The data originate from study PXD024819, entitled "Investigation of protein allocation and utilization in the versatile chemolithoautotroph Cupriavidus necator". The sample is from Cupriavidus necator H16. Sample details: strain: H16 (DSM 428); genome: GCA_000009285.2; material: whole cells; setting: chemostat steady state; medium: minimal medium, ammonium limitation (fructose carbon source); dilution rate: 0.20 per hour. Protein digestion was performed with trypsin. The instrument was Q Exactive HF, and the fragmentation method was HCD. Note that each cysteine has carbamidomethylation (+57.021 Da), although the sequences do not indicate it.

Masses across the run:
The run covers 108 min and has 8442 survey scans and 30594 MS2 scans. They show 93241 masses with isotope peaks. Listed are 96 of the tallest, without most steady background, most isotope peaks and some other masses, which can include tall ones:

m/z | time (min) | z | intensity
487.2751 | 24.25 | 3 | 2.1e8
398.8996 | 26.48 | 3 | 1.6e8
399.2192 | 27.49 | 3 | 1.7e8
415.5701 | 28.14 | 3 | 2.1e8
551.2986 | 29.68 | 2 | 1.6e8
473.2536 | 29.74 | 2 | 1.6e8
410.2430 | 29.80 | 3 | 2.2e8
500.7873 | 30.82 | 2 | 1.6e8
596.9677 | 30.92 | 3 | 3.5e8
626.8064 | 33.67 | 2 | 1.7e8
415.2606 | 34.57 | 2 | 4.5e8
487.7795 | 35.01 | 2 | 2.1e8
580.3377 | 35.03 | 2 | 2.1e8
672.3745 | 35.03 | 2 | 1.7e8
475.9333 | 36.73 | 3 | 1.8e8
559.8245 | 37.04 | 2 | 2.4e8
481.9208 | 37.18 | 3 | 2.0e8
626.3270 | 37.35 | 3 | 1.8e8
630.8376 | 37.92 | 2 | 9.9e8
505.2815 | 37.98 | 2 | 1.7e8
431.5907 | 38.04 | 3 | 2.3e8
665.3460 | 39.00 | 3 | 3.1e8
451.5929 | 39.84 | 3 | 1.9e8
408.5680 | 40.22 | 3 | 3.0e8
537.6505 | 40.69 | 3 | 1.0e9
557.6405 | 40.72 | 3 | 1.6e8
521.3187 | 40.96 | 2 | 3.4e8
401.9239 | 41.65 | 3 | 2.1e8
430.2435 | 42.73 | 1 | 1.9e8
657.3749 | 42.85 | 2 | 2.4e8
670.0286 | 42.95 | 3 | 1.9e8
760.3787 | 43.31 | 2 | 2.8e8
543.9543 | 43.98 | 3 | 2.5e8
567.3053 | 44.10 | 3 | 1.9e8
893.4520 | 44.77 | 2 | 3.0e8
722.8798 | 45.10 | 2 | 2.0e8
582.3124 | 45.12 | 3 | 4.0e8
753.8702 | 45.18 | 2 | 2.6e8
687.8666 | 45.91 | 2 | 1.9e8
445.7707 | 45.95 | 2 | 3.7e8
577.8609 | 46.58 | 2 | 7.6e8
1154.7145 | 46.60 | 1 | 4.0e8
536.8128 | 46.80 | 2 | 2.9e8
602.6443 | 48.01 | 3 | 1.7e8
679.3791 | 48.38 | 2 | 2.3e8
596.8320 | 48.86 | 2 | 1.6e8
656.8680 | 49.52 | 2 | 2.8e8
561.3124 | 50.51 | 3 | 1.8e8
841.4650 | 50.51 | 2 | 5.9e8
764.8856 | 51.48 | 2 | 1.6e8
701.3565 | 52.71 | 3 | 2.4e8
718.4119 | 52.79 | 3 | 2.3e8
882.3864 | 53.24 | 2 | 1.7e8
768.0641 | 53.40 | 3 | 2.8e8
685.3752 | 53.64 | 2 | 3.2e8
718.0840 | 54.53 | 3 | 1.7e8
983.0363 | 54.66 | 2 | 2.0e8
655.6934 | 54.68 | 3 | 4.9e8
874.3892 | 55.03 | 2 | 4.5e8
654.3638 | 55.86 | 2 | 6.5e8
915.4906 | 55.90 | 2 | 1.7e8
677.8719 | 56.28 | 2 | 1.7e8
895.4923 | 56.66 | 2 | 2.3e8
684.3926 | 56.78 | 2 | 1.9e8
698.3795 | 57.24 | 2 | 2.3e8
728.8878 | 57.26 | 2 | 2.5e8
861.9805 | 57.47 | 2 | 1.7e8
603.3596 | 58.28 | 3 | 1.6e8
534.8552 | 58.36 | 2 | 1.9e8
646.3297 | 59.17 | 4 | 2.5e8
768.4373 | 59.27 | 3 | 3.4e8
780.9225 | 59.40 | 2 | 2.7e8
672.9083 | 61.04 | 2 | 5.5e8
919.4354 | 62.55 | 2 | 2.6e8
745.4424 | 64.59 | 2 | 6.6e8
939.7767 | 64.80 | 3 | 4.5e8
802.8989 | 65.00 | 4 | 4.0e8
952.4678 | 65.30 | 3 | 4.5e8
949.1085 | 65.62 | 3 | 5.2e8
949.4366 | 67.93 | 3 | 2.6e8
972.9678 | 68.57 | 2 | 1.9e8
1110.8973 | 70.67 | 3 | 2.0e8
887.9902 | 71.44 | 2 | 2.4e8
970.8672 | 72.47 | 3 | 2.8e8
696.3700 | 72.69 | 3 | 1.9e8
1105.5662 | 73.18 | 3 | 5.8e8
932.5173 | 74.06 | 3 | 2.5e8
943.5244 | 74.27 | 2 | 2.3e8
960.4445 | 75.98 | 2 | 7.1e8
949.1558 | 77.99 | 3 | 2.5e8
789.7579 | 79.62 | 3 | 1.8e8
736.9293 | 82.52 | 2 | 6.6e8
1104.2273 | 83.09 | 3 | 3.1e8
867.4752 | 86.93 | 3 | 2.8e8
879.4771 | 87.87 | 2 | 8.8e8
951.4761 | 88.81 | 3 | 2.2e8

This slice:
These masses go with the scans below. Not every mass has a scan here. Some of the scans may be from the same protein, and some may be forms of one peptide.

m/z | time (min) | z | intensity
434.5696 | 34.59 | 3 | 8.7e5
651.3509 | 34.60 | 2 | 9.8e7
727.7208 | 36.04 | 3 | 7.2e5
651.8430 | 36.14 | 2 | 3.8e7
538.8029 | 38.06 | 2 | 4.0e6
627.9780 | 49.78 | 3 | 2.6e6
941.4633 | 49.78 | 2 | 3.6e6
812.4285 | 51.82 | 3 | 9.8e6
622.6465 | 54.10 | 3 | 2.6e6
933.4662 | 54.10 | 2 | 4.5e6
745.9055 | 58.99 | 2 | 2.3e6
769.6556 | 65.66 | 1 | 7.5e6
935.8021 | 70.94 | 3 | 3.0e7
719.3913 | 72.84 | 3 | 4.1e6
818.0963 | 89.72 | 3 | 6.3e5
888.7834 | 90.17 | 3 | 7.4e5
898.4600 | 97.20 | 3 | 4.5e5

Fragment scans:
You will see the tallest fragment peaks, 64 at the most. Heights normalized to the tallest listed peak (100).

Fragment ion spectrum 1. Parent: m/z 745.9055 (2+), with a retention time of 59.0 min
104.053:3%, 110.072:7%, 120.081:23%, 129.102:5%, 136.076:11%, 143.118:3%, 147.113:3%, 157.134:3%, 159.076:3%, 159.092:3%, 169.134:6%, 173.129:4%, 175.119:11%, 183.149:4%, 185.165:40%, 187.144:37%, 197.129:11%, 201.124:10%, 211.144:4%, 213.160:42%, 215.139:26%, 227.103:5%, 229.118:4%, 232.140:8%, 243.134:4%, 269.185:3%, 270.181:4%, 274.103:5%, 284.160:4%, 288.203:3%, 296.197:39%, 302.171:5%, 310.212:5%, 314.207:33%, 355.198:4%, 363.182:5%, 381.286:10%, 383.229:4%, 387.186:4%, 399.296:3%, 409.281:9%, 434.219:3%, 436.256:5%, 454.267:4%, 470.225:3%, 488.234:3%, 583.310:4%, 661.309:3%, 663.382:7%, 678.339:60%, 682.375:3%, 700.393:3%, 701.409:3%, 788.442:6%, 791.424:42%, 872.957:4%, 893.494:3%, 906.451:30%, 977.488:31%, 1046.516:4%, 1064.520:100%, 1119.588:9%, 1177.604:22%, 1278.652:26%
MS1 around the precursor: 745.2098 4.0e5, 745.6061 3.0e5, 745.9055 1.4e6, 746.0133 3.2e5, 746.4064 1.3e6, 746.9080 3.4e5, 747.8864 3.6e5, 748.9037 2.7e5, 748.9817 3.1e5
Assignments:
175.119	y1 +R
232.140	y2 +G
363.182	y3 +M
434.219	y4 +A
678.339	y6 +PF
791.424	y7 +L
906.451	y8 +D
977.488	y9 +A
1064.520	y10 +S
1177.604	y11 +I
1278.652	y12 +T
213.160	b2 +VL
314.207	b3 +T
700.393	b7
661.309	y6-NH3
1046.516	y10-H2O
296.197	b3-H2O
409.281	b4-H2O
682.375	b7-H2O
185.165	a2
159.076	int SA
173.129	int IS-CO
183.149	int LP-CO
187.144	int LT-CO
197.129	int LT-H2O
201.124	int IS
211.144	int LP
215.139	int LT
229.118	int DL
274.103	int SAD
284.160	int TIS-H2O
302.171	int TIS
387.186	int ISAD
104.053	M immonium
120.081	F immonium
Rank 1: VLTISADLPFAMGR
Conf.: 0.99
From: Thiol peroxidase (tpx, Q0K6X1)

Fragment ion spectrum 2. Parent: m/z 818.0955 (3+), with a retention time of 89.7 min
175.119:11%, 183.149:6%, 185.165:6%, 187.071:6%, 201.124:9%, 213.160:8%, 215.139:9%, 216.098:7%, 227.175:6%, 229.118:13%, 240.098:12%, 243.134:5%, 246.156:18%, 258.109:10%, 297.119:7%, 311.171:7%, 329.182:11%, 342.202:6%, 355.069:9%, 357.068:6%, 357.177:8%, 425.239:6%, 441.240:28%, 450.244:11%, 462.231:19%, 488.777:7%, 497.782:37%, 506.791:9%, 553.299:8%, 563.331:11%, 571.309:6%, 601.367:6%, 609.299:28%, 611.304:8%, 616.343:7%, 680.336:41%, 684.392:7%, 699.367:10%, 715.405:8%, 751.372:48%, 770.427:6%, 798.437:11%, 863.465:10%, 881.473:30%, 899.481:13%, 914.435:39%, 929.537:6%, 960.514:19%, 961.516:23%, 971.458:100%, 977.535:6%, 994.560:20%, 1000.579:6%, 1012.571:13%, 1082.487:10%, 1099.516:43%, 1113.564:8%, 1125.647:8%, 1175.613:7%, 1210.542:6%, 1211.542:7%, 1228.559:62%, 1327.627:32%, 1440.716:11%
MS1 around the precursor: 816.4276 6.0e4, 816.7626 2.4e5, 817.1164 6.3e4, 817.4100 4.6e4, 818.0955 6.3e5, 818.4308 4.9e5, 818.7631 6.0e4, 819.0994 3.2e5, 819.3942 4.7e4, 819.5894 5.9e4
Assignments:
175.119	y1 +R
246.156	y2 +A
462.231	y4 +SE
609.299	y5 +F
680.336	y6 +A
751.372	y7 +A
914.435	y8 +Y
971.458	y9 +G
1099.516	y10 +Q
1228.559	y11 +E
1327.627	y12 +V
1440.716	y13 +L
216.098	b2 +QS
329.182	b3 +L
699.367	b7
798.437	b8 +V
899.481	b9 +T
1012.571	b10 +L
1125.647	b11 +L
1082.487	y10-NH3
1210.542	y11-H2O
1211.542	y11-NH3
311.171	b3-H2O
425.239	b4-NH3
611.304	b6-NH3
881.473	b9-H2O
994.560	b10-H2O
185.165	int LV-CO
187.071	int DA
201.124	int SL
213.160	int LV
215.139	int TL
227.175	int LI
229.118	int ID
240.098	int EQ-H2O
258.109	int EQ
342.202	int LID
357.177	int VEQ
Rank 1: QSLIDAAVTLLVEQGYAAFSEAR
Conf.: 0.99
From: TetR/AcrR family transcriptional regulator (H16_B1089, Q0K294)

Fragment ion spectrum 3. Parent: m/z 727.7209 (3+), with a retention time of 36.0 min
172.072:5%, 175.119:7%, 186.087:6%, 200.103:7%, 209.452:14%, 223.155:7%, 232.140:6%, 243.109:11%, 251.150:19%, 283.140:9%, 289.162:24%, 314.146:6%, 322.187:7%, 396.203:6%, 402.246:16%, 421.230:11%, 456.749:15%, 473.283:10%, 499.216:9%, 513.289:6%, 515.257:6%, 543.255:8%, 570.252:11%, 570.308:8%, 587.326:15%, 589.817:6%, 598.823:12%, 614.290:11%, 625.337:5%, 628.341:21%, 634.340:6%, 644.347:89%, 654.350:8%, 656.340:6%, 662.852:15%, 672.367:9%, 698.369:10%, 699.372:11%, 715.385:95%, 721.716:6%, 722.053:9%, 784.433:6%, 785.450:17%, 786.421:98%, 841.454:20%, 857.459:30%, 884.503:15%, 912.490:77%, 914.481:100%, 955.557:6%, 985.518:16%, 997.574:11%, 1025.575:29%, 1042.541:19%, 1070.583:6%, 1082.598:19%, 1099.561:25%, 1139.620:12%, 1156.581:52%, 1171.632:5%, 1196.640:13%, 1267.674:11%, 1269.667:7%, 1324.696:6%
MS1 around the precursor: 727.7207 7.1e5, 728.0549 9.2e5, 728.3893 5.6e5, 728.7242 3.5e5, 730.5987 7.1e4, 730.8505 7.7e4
Assignments:
175.119	y1 +R
232.140	y2 +G
289.162	y3 +G
402.246	y4 +L
473.283	y5 +A
587.326	y6 +N
644.347	y7 +G
715.385	y8 +A
786.421	y9 +A
857.459	y10 +A
914.481	y11 +G
985.518	y12 +A
1042.541	y13 +G
1099.561	y14 +G
1156.581	y15 +G
1269.667	y16 +L
699.372	y18++ +GA
515.257	b5
628.341	b6 +I
784.433	b8 +VG
841.454	b9 +G
421.230	b9++
912.490	b10 +A
456.749	b10++
1025.575	b11 +L
513.289	b11++
1082.598	b12 +G
1139.620	b13 +G
570.308	b13++
1196.640	b14 +G
598.823	b14++
1267.674	b15 +A
634.340	b15++
1324.696	b16 +G
662.852	b16++
698.369	b17++ +A
589.817	b14-H2O++
625.337	b15-H2O++
997.574	a11
721.716	p-H2O+++
172.072	int GN
186.087	int NA
200.103	int AGA
243.109	int AGN
314.146	int AAGN
722.053	p-H2O+++ isotope
Rank 1: ERTGAIVGGALGGGAGAAAGNALGGR
Conf.: 0.98
From: Glycine zipper domain-containing protein (H16_B2026, Q0JZL6)

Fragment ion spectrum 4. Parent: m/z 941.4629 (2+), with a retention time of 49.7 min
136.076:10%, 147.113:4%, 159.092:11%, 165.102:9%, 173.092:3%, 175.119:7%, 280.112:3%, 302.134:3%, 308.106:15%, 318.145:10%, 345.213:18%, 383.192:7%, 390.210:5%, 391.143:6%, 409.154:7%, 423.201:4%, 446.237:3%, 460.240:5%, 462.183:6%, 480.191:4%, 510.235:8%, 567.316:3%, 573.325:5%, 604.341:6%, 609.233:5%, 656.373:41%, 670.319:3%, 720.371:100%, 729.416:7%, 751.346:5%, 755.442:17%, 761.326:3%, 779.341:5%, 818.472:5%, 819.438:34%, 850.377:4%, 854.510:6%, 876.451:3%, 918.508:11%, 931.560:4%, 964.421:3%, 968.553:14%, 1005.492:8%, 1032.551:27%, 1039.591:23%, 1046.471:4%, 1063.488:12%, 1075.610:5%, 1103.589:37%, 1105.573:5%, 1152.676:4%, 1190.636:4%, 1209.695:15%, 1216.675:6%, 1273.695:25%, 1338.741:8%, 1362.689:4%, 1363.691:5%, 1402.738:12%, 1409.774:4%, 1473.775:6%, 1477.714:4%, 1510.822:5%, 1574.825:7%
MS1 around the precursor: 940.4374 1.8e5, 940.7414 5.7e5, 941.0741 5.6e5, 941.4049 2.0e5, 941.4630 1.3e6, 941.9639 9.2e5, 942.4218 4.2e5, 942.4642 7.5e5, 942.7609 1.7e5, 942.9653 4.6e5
Assignments:
175.119	y1 +R
423.201	y3 +TM[Oxidation]
510.235	y4 +S
720.371	y6 +PL
819.438	y7 +V
918.508	y8 +V
1032.551	y9 +N
1103.589	y10 +A
1216.675	y11 +L
1273.695	y12 +G
1402.738	y13 +E
1473.775	y14 +A
1574.825	y15 +T
308.106	b2 +FC
409.154	b3 +T
480.191	b4 +A
609.233	b5 +E
779.341	b7 +GL
850.377	b8 +A
964.421	b9 +N
1063.488	b10 +V
446.237	y4-CH4SO
656.373	y6-CH4SO
755.442	y7-CH4SO
854.510	y8-CH4SO
968.553	y9-CH4SO
1039.591	y10-CH4SO
1152.676	y11-CH4SO
1209.695	y12-CH4SO
1338.741	y13-CH4SO
1409.774	y14-CH4SO
1510.822	y15-CH4SO
391.143	b3-H2O
462.183	b4-H2O
761.326	b7-H2O
1046.471	b10-NH3
280.112	a2
751.346	a7
173.092	int TA
302.134	int TAE
Rank 1: FCTAEGLANVVPLSTM[Oxidation]R
Conf.: 0.99
From: Thiol peroxidase (tpx, Q0K6X1)

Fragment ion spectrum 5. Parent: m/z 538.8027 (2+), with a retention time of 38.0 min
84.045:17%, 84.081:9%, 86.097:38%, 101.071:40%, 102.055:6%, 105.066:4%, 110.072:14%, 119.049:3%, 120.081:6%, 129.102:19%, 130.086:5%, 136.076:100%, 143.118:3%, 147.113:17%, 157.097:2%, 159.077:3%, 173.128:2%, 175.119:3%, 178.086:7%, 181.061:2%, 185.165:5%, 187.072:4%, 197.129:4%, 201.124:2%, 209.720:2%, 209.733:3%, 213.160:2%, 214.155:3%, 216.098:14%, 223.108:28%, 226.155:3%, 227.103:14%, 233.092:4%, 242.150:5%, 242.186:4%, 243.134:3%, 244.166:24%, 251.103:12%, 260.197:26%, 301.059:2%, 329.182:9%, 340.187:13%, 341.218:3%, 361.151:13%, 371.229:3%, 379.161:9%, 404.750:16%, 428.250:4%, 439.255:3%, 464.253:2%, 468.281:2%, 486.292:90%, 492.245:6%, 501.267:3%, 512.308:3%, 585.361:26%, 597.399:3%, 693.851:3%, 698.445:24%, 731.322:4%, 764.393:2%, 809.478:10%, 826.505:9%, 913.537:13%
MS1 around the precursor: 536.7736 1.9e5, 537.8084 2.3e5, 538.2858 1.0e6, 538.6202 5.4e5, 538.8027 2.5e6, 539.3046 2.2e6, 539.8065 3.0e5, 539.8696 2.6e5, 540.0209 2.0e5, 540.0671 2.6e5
Assignments:
147.113	y1 +K
260.197	y2 +I
486.292	y4 +PE
585.361	y5 +V
698.445	y6 +L
826.505	y7 +Q
913.537	y8 +S
251.103	b2 +YS
379.161	b3 +Q
492.245	b4 +L
129.102	y1-H2O
130.086	y1-NH3
242.186	y2-H2O
371.229	y3-H2O
468.281	y4-H2O
809.478	y7-NH3
404.750	y7-H2O++
233.092	b2-H2O
361.151	b3-H2O
223.108	a2
464.253	a4
185.165	int LV-CO
197.129	int VP
213.160	int LV
214.155	int QL-CO
216.098	int SQ
227.103	int PE
242.150	int QL
243.134	int EI
329.182	int SQL
340.187	int PEI
341.218	int QLV
428.250	int SQLV
439.255	int LVPE
84.045	E-H2O immonium
84.081	K-NH3 immonium
86.097	L/I immonium
101.071	Q immonium
102.055	E immonium
136.076	Y immonium
Rank 1: YSQLVPEIK
Conf.: 0.99
From: Thiol peroxidase (tpx, Q0K6X1)

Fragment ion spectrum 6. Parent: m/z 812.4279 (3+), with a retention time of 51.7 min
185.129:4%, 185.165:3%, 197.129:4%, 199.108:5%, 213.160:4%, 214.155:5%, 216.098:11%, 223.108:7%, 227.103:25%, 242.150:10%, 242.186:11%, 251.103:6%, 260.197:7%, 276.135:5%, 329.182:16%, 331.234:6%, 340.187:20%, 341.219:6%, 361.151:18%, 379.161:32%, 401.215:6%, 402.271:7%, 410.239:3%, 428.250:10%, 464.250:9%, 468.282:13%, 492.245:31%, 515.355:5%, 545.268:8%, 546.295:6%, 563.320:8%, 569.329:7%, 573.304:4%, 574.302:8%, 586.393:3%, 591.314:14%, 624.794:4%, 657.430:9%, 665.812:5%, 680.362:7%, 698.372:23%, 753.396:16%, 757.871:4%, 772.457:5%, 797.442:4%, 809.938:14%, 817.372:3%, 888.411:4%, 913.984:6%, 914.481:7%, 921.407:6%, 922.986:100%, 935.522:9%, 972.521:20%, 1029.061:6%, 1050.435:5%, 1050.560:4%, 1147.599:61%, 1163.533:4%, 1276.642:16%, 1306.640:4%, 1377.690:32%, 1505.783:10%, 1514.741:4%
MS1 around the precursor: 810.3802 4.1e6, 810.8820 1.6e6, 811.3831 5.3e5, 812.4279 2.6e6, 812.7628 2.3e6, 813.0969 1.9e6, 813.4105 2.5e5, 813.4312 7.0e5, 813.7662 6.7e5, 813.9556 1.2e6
Against scan 5, the neutral mass is about 1358.67 Da heavier. The peaks in common include that scan's b2, b3, b4 and y2. Shifted by that mass: that scan's y1 to 1505.783 (y14 here).
Assignments:
260.197	y2 +LK
331.234	y3 +A
402.271	y4 +A
515.355	y5 +L
586.393	y6 +A
657.430	y7 +A
772.457	y8 +D
935.522	y9 +Y
1147.599	y11 +PD
574.302	y11++
1276.642	y12 +E
1377.690	y13 +T
1505.783	y14 +K
753.396	y14++
809.938	y15++ +I
922.986	y17++ +PE
972.521	y18++ +V
1029.061	y19++ +L
251.103	b2 +YS
379.161	b3 +Q
492.245	b4 +L
591.314	b5 +V
242.186	y2-H2O
913.984	y17-H2O++
914.481	y17-NH3++
361.151	b3-H2O
573.304	b5-H2O
223.108	a2
464.250	a4
563.320	a5
185.129	int AL
185.165	int LV-CO
197.129	int VP
199.108	int PE-CO
213.160	int LV
214.155	int QL-CO
216.098	int SQ
227.103	int PE
242.150	int QL
329.182	int SQL
340.187	int PEI
341.219	int QLV
428.250	int SQLV
468.282	int PEIK
569.329	int PEIKT
698.372	int PEIKTE
Rank 1: YSQLVPEIKTEPDYDAALAALK
Conf.: 0.99
From: Thiol peroxidase (tpx, Q0K6X1)

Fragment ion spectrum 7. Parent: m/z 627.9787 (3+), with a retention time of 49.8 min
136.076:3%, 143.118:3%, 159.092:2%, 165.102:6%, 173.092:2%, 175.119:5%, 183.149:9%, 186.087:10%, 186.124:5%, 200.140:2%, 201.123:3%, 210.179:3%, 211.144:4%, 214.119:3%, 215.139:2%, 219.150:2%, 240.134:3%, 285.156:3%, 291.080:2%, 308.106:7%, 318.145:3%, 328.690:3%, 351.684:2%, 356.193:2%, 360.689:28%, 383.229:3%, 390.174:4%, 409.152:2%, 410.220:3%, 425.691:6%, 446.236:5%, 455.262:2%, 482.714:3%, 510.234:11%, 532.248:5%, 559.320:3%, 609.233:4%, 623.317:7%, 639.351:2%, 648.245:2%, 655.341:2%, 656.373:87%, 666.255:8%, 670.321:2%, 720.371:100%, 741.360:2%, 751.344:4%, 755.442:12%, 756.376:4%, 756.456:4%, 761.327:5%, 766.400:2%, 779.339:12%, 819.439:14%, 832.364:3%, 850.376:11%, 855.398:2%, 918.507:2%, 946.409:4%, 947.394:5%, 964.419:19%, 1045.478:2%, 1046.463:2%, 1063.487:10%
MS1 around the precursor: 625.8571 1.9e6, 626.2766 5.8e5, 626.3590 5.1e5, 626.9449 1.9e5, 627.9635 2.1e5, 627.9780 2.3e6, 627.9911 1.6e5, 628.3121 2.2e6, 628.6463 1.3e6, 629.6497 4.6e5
Same neutral mass as scan 4, at another charge and at about the same time. The peaks in common include that scan's b8, b9, b10, y1, y4, y6, y7 and y8.
Assignments:
175.119	y1 +R
510.234	y4 +STM[Oxidation]
623.317	y5 +L
720.371	y6 +P
360.689	y6++
819.439	y7 +V
410.220	y7++
918.507	y8 +V
308.106	b2 +FC
409.152	b3 +T
609.233	b5 +AE
666.255	b6 +G
779.339	b7 +L
850.376	b8 +A
964.419	b9 +N
1063.487	b10 +V
446.236	y4-CH4SO
559.320	y5-CH4SO
656.373	y6-CH4SO
328.690	y6-CH4SO++
351.684	y6-H2O++
755.442	y7-CH4SO
648.245	b6-H2O
761.327	b7-H2O
832.364	b8-H2O
946.409	b9-H2O
947.394	b9-NH3
1045.478	b10-H2O
1046.463	b10-NH3
751.344	a7
173.092	int TA
183.149	int PL-CO
186.087	int AN
186.124	int NV-CO
201.123	int LS
211.144	int PL
214.119	int NV
285.156	int ANV
356.193	int GLAN
Rank 1: FCTAEGLANVVPLSTM[Oxidation]R
Conf.: 0.99
From: Thiol peroxidase (tpx, Q0K6X1)

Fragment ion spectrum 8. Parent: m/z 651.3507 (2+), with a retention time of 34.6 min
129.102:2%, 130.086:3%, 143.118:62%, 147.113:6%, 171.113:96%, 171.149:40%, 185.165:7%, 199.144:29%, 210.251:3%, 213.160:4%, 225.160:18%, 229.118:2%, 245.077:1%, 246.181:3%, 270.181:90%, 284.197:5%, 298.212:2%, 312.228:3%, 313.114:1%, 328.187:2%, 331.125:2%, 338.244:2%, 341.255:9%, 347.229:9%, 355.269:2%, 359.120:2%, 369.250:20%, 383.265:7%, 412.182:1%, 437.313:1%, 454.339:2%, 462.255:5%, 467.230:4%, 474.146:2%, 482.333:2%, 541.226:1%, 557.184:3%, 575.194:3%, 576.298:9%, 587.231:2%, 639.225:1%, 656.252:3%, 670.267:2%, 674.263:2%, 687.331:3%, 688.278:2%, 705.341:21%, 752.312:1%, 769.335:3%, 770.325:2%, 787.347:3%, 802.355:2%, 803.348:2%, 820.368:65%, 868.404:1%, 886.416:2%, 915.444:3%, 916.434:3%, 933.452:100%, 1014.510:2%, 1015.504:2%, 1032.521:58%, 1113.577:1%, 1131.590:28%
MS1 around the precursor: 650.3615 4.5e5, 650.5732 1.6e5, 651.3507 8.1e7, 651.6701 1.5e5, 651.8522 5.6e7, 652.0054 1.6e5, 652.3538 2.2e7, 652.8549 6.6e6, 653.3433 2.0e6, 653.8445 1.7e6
Assignments:
147.113	y1 +K
246.181	y2 +V
347.229	y3 +T
462.255	y4 +D
576.298	y5 +N
705.341	y6 +E
820.368	y7 +D
933.452	y8 +L
467.230	y8++
1032.521	y9 +V
1131.590	y10 +V
171.113	b2 +AV
270.181	b3 +V
369.250	b4 +V
482.333	b5 +L
129.102	y1-H2O
130.086	y1-NH3
687.331	y6-H2O
802.355	y7-H2O
803.348	y7-NH3
915.444	y8-H2O
916.434	y8-NH3
1014.510	y9-H2O
1015.504	y9-NH3
1113.577	y10-H2O
143.118	a2
341.255	a4
454.339	a5
171.149	int VV-CO
185.165	int VL-CO
199.144	int VV
213.160	int VL
229.118	int LD
245.077	int DE
298.212	int VVV
312.228	int VVL
313.114	int NDT-H2O
328.187	int VLD
331.125	int NDT
359.120	int DEN
474.146	int DEND
Rank 1: AVVVLDENDTVK
Conf.: 0.99
From: Thiol peroxidase (tpx, Q0K6X1)

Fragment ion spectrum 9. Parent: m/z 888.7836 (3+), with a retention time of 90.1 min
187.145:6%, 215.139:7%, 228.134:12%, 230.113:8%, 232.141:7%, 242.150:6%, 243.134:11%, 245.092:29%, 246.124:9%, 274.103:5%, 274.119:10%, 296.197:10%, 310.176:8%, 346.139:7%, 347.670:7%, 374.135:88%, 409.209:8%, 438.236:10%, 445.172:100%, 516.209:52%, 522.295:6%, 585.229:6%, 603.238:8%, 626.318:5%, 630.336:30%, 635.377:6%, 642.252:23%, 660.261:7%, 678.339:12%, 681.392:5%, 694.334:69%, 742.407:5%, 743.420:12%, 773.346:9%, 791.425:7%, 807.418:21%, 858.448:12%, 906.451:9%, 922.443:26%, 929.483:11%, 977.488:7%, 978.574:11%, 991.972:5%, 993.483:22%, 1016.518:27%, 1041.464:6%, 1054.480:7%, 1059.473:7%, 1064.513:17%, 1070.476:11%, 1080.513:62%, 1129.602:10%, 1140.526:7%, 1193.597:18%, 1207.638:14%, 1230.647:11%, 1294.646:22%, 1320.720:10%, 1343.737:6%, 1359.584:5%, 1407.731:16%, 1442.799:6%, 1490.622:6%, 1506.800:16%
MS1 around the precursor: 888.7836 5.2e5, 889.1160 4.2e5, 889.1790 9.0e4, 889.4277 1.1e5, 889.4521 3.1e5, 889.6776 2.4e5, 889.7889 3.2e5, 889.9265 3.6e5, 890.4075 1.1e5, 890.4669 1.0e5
Assignments:
232.141	y2 +GR
694.334	y6
347.670	y6++
807.418	y7 +L
922.443	y8 +D
993.483	y9 +A
1080.513	y10 +S
1193.597	y11 +I
1294.646	y12 +T
1407.731	y13 +L
1506.800	y14 +V
245.092	b2 +FN[Ammonia-loss]
374.135	b3 +E
445.172	b4 +A
516.209	b5 +A
603.238	b6 +S
660.261	b7 +G
773.346	b8 +L
1059.473	b11 +ANT
630.336	y6-CH4SO
743.420	y7-CH4SO
858.448	y8-CH4SO
929.483	y9-CH4SO
1016.518	y10-CH4SO
1129.602	y11-CH4SO
1230.647	y12-CH4SO
1343.737	y13-CH4SO
1442.799	y14-CH4SO
585.229	b6-H2O
642.252	b7-H2O
1041.464	b11-H2O
1140.526	b12-H2O
346.139	a3
187.145	int LT-CO
215.139	int LT
230.113	int AAS
242.150	int GLA
274.103	int SAD
Rank 1: FN[Ammonia-loss]EAASGLANTVVLTISADLPFAM[Oxidation]GR
Conf.: 0.70
From: Thiol peroxidase (tpx, Q0K6X1), if the peptide is right

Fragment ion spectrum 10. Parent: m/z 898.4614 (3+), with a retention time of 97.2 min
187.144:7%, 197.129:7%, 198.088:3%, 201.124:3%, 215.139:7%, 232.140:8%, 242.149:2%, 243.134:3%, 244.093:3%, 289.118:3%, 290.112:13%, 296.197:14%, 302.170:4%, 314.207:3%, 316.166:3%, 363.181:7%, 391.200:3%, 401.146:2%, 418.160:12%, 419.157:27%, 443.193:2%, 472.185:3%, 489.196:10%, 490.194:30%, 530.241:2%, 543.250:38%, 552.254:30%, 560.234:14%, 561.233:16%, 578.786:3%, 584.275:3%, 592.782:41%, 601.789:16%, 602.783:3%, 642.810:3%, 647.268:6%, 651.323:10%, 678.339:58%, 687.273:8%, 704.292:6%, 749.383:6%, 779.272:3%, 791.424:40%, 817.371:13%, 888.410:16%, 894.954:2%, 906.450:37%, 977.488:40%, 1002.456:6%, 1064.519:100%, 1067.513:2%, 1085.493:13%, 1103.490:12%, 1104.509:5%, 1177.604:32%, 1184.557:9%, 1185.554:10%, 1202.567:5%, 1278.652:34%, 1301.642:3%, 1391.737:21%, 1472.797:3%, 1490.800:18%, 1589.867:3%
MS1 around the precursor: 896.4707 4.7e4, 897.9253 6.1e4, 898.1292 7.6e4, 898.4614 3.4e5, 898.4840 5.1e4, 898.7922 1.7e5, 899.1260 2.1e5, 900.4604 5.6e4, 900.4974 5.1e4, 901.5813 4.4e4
Relative to scan 1, this peptide measures about 1202.57 Da heavier. Shared peaks include that scan's y3, y6, y7, y8, y9, y10, y11 and y12.
Assignments:
232.140	y2 +GR
363.181	y3 +M
678.339	y6 +PFA
791.424	y7 +L
906.450	y8 +D
977.488	y9 +A
1064.519	y10 +S
1177.604	y11 +I
1278.652	y12 +T
1391.737	y13 +L
1490.800	y14 +V
1589.867	y15 +V
290.112	b2 +[Formyl]-FN
419.157	b3 +E
490.194	b4 +A
561.233	b5 +A
1472.797	y14-H2O
401.146	b3-H2O
472.185	b4-H2O
687.273	b7-H2O
1185.554	b12-H2O
187.144	int LT-CO
197.129	int LT-H2O
201.124	int TV
215.139	int LT
242.149	int GLA
244.093	int NE
296.197	int VLT-H2O
302.170	int TIS
314.207	int VLT
316.166	int PFA
Rank 1: [Formyl]-FNEAASGLANTVVLTISADLPFAMGR
Conf.: 0.90
From: Thiol peroxidase (tpx, Q0K6X1)

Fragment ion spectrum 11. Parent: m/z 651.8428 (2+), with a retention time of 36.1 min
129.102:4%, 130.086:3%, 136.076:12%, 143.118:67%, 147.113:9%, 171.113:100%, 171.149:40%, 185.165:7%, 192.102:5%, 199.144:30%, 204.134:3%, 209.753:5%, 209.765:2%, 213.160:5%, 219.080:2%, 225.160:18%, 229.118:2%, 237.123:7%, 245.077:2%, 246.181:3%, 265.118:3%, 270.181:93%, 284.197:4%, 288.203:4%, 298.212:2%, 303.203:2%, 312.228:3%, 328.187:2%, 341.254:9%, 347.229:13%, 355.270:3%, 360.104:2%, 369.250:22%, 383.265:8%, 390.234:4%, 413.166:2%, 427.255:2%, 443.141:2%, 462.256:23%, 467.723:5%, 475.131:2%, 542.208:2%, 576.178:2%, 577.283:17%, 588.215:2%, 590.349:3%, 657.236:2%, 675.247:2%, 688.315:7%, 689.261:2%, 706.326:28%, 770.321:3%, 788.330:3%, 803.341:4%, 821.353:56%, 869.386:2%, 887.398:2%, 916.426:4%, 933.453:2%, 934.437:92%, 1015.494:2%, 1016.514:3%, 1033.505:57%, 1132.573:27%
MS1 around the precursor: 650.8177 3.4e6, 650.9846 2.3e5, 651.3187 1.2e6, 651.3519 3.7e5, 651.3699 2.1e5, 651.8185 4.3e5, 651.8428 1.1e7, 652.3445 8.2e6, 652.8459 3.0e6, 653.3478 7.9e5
Against scan 8, this peptide measures about 0.98 Da heavier. Recurring here: that scan's b2, b3, b4, y1, y2, y3 and y4. Shifted by that mass, divided by the ion's charge: scan 8's y5 to 577.283, y6 to 706.326, y7 to 821.353, y8 to 934.437, y8++ to 467.723.
Assignments:
147.113	y1 +K
246.181	y2 +V
347.229	y3 +T
462.256	y4 +D
577.283	y5 +N[Deamidated]
706.326	y6 +E
821.353	y7 +D
934.437	y8 +L
467.723	y8++
1033.505	y9 +V
1132.573	y10 +V
171.113	b2 +AV
270.181	b3 +V
369.250	b4 +V
129.102	y1-H2O
130.086	y1-NH3
688.315	y6-H2O
803.341	y7-H2O
916.426	y8-H2O
1015.494	y9-H2O
143.118	a2
341.254	a4
171.149	int VV-CO
185.165	int VL-CO
199.144	int VV
213.160	int VL
229.118	int LD
245.077	int DE
298.212	int VVV
312.228	int VVL
328.187	int VLD
360.104	int DEN[Deamidated]
427.255	int VVLD
475.131	int DEN[Deamidated]D
Rank 1: AVVVLDEN[Deamidated]DTVK
Conf.: 0.99
From: Thiol peroxidase (tpx, Q0K6X1)

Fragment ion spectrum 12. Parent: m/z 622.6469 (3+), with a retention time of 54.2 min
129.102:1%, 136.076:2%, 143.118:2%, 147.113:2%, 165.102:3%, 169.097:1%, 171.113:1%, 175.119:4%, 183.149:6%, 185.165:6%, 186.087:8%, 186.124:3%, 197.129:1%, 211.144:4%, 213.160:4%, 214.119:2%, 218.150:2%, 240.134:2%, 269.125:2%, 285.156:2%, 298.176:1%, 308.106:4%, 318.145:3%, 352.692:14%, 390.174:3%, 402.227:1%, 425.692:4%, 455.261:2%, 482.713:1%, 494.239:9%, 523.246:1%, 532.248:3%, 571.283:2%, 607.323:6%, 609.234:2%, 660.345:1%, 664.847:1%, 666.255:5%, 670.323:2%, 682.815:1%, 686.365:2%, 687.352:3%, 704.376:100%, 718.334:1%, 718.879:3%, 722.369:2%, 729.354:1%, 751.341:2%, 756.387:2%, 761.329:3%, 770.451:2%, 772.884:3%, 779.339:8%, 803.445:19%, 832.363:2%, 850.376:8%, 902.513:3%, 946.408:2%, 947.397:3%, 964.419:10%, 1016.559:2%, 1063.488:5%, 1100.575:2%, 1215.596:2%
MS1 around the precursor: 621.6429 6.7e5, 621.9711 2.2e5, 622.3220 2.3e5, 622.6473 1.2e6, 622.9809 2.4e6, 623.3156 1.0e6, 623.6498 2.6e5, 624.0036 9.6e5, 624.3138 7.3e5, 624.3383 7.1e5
Compared with scan 4, the neutral mass is about 15.99 Da lighter. Recurring here: scan 4's b2, b5, b7, b8, b9, b10 and y1. Shifted by that mass: scan 4's y4 to 494.239, y6 to 704.376, y7 to 803.445, y8 to 902.513, y9 to 1016.559.
Assignments:
175.119	y1 +R
494.239	y4 +STM
607.323	y5 +L
704.376	y6 +P
352.692	y6++
803.445	y7 +V
402.227	y7++
902.513	y8 +V
1016.559	y9 +N
308.106	b2 +FC
609.234	b5 +TAE
666.255	b6 +G
779.339	b7 +L
850.376	b8 +A
964.419	b9 +N
1063.488	b10 +V
686.365	y6-H2O
687.352	y6-NH3
761.329	b7-H2O
832.363	b8-H2O
946.408	b9-H2O
947.397	b9-NH3
751.341	a7
143.118	int GL-CO
171.113	int GL
183.149	int PL-CO
186.087	int AN
186.124	int NV-CO
197.129	int VP
211.144	int PL
214.119	int NV
285.156	int ANV
298.176	int PLS
Rank 1: FCTAEGLANVVPLSTMR
Conf.: 0.99
From: Thiol peroxidase (tpx, Q0K6X1)

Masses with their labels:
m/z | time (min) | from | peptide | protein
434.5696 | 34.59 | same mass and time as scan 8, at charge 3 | AVVVLDENDTVK | tpx
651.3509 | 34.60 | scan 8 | AVVVLDENDTVK | tpx
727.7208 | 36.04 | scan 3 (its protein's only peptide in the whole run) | ERTGAIVGGALGGGAGAAAGNALGGR | Glycine zipper domain-containing protein (Q0JZL6) (rests on one peptide)
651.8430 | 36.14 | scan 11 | AVVVLDEN[Deamidated]DTVK | tpx
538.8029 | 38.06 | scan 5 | YSQLVPEIK | tpx
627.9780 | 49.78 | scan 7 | FCTAEGLANVVPLSTM[Oxidation]R | tpx
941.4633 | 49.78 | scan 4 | FCTAEGLANVVPLSTM[Oxidation]R | tpx
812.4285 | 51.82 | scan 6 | YSQLVPEIKTEPDYDAALAALK | tpx
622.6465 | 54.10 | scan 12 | FCTAEGLANVVPLSTMR | tpx
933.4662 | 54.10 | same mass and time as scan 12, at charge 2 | FCTAEGLANVVPLSTMR | tpx
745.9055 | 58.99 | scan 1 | VLTISADLPFAMGR | tpx
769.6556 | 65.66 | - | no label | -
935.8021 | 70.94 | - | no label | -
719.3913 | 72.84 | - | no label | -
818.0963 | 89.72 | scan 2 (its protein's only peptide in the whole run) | QSLIDAAVTLLVEQGYAAFSEAR | TetR/AcrR family transcriptional regulator (Q0K294) (rests on one peptide)
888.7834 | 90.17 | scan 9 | FN[Ammonia-loss]EAASGLANTVVLTISADLPFAM[Oxidation]GR (uncertain) | tpx, if the peptide is right
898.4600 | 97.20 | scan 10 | [Formyl]-FNEAASGLANTVVLTISADLPFAMGR | tpx

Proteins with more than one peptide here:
- Scans 1, 4, 5, 6, 7, 8, 10, 11 and 12: 6 peptides of Thiol peroxidase (tpx, Q0K6X1). These scans cover residues 67-109 and 133-166 of its 166 residues. Scan 9 may belong here too.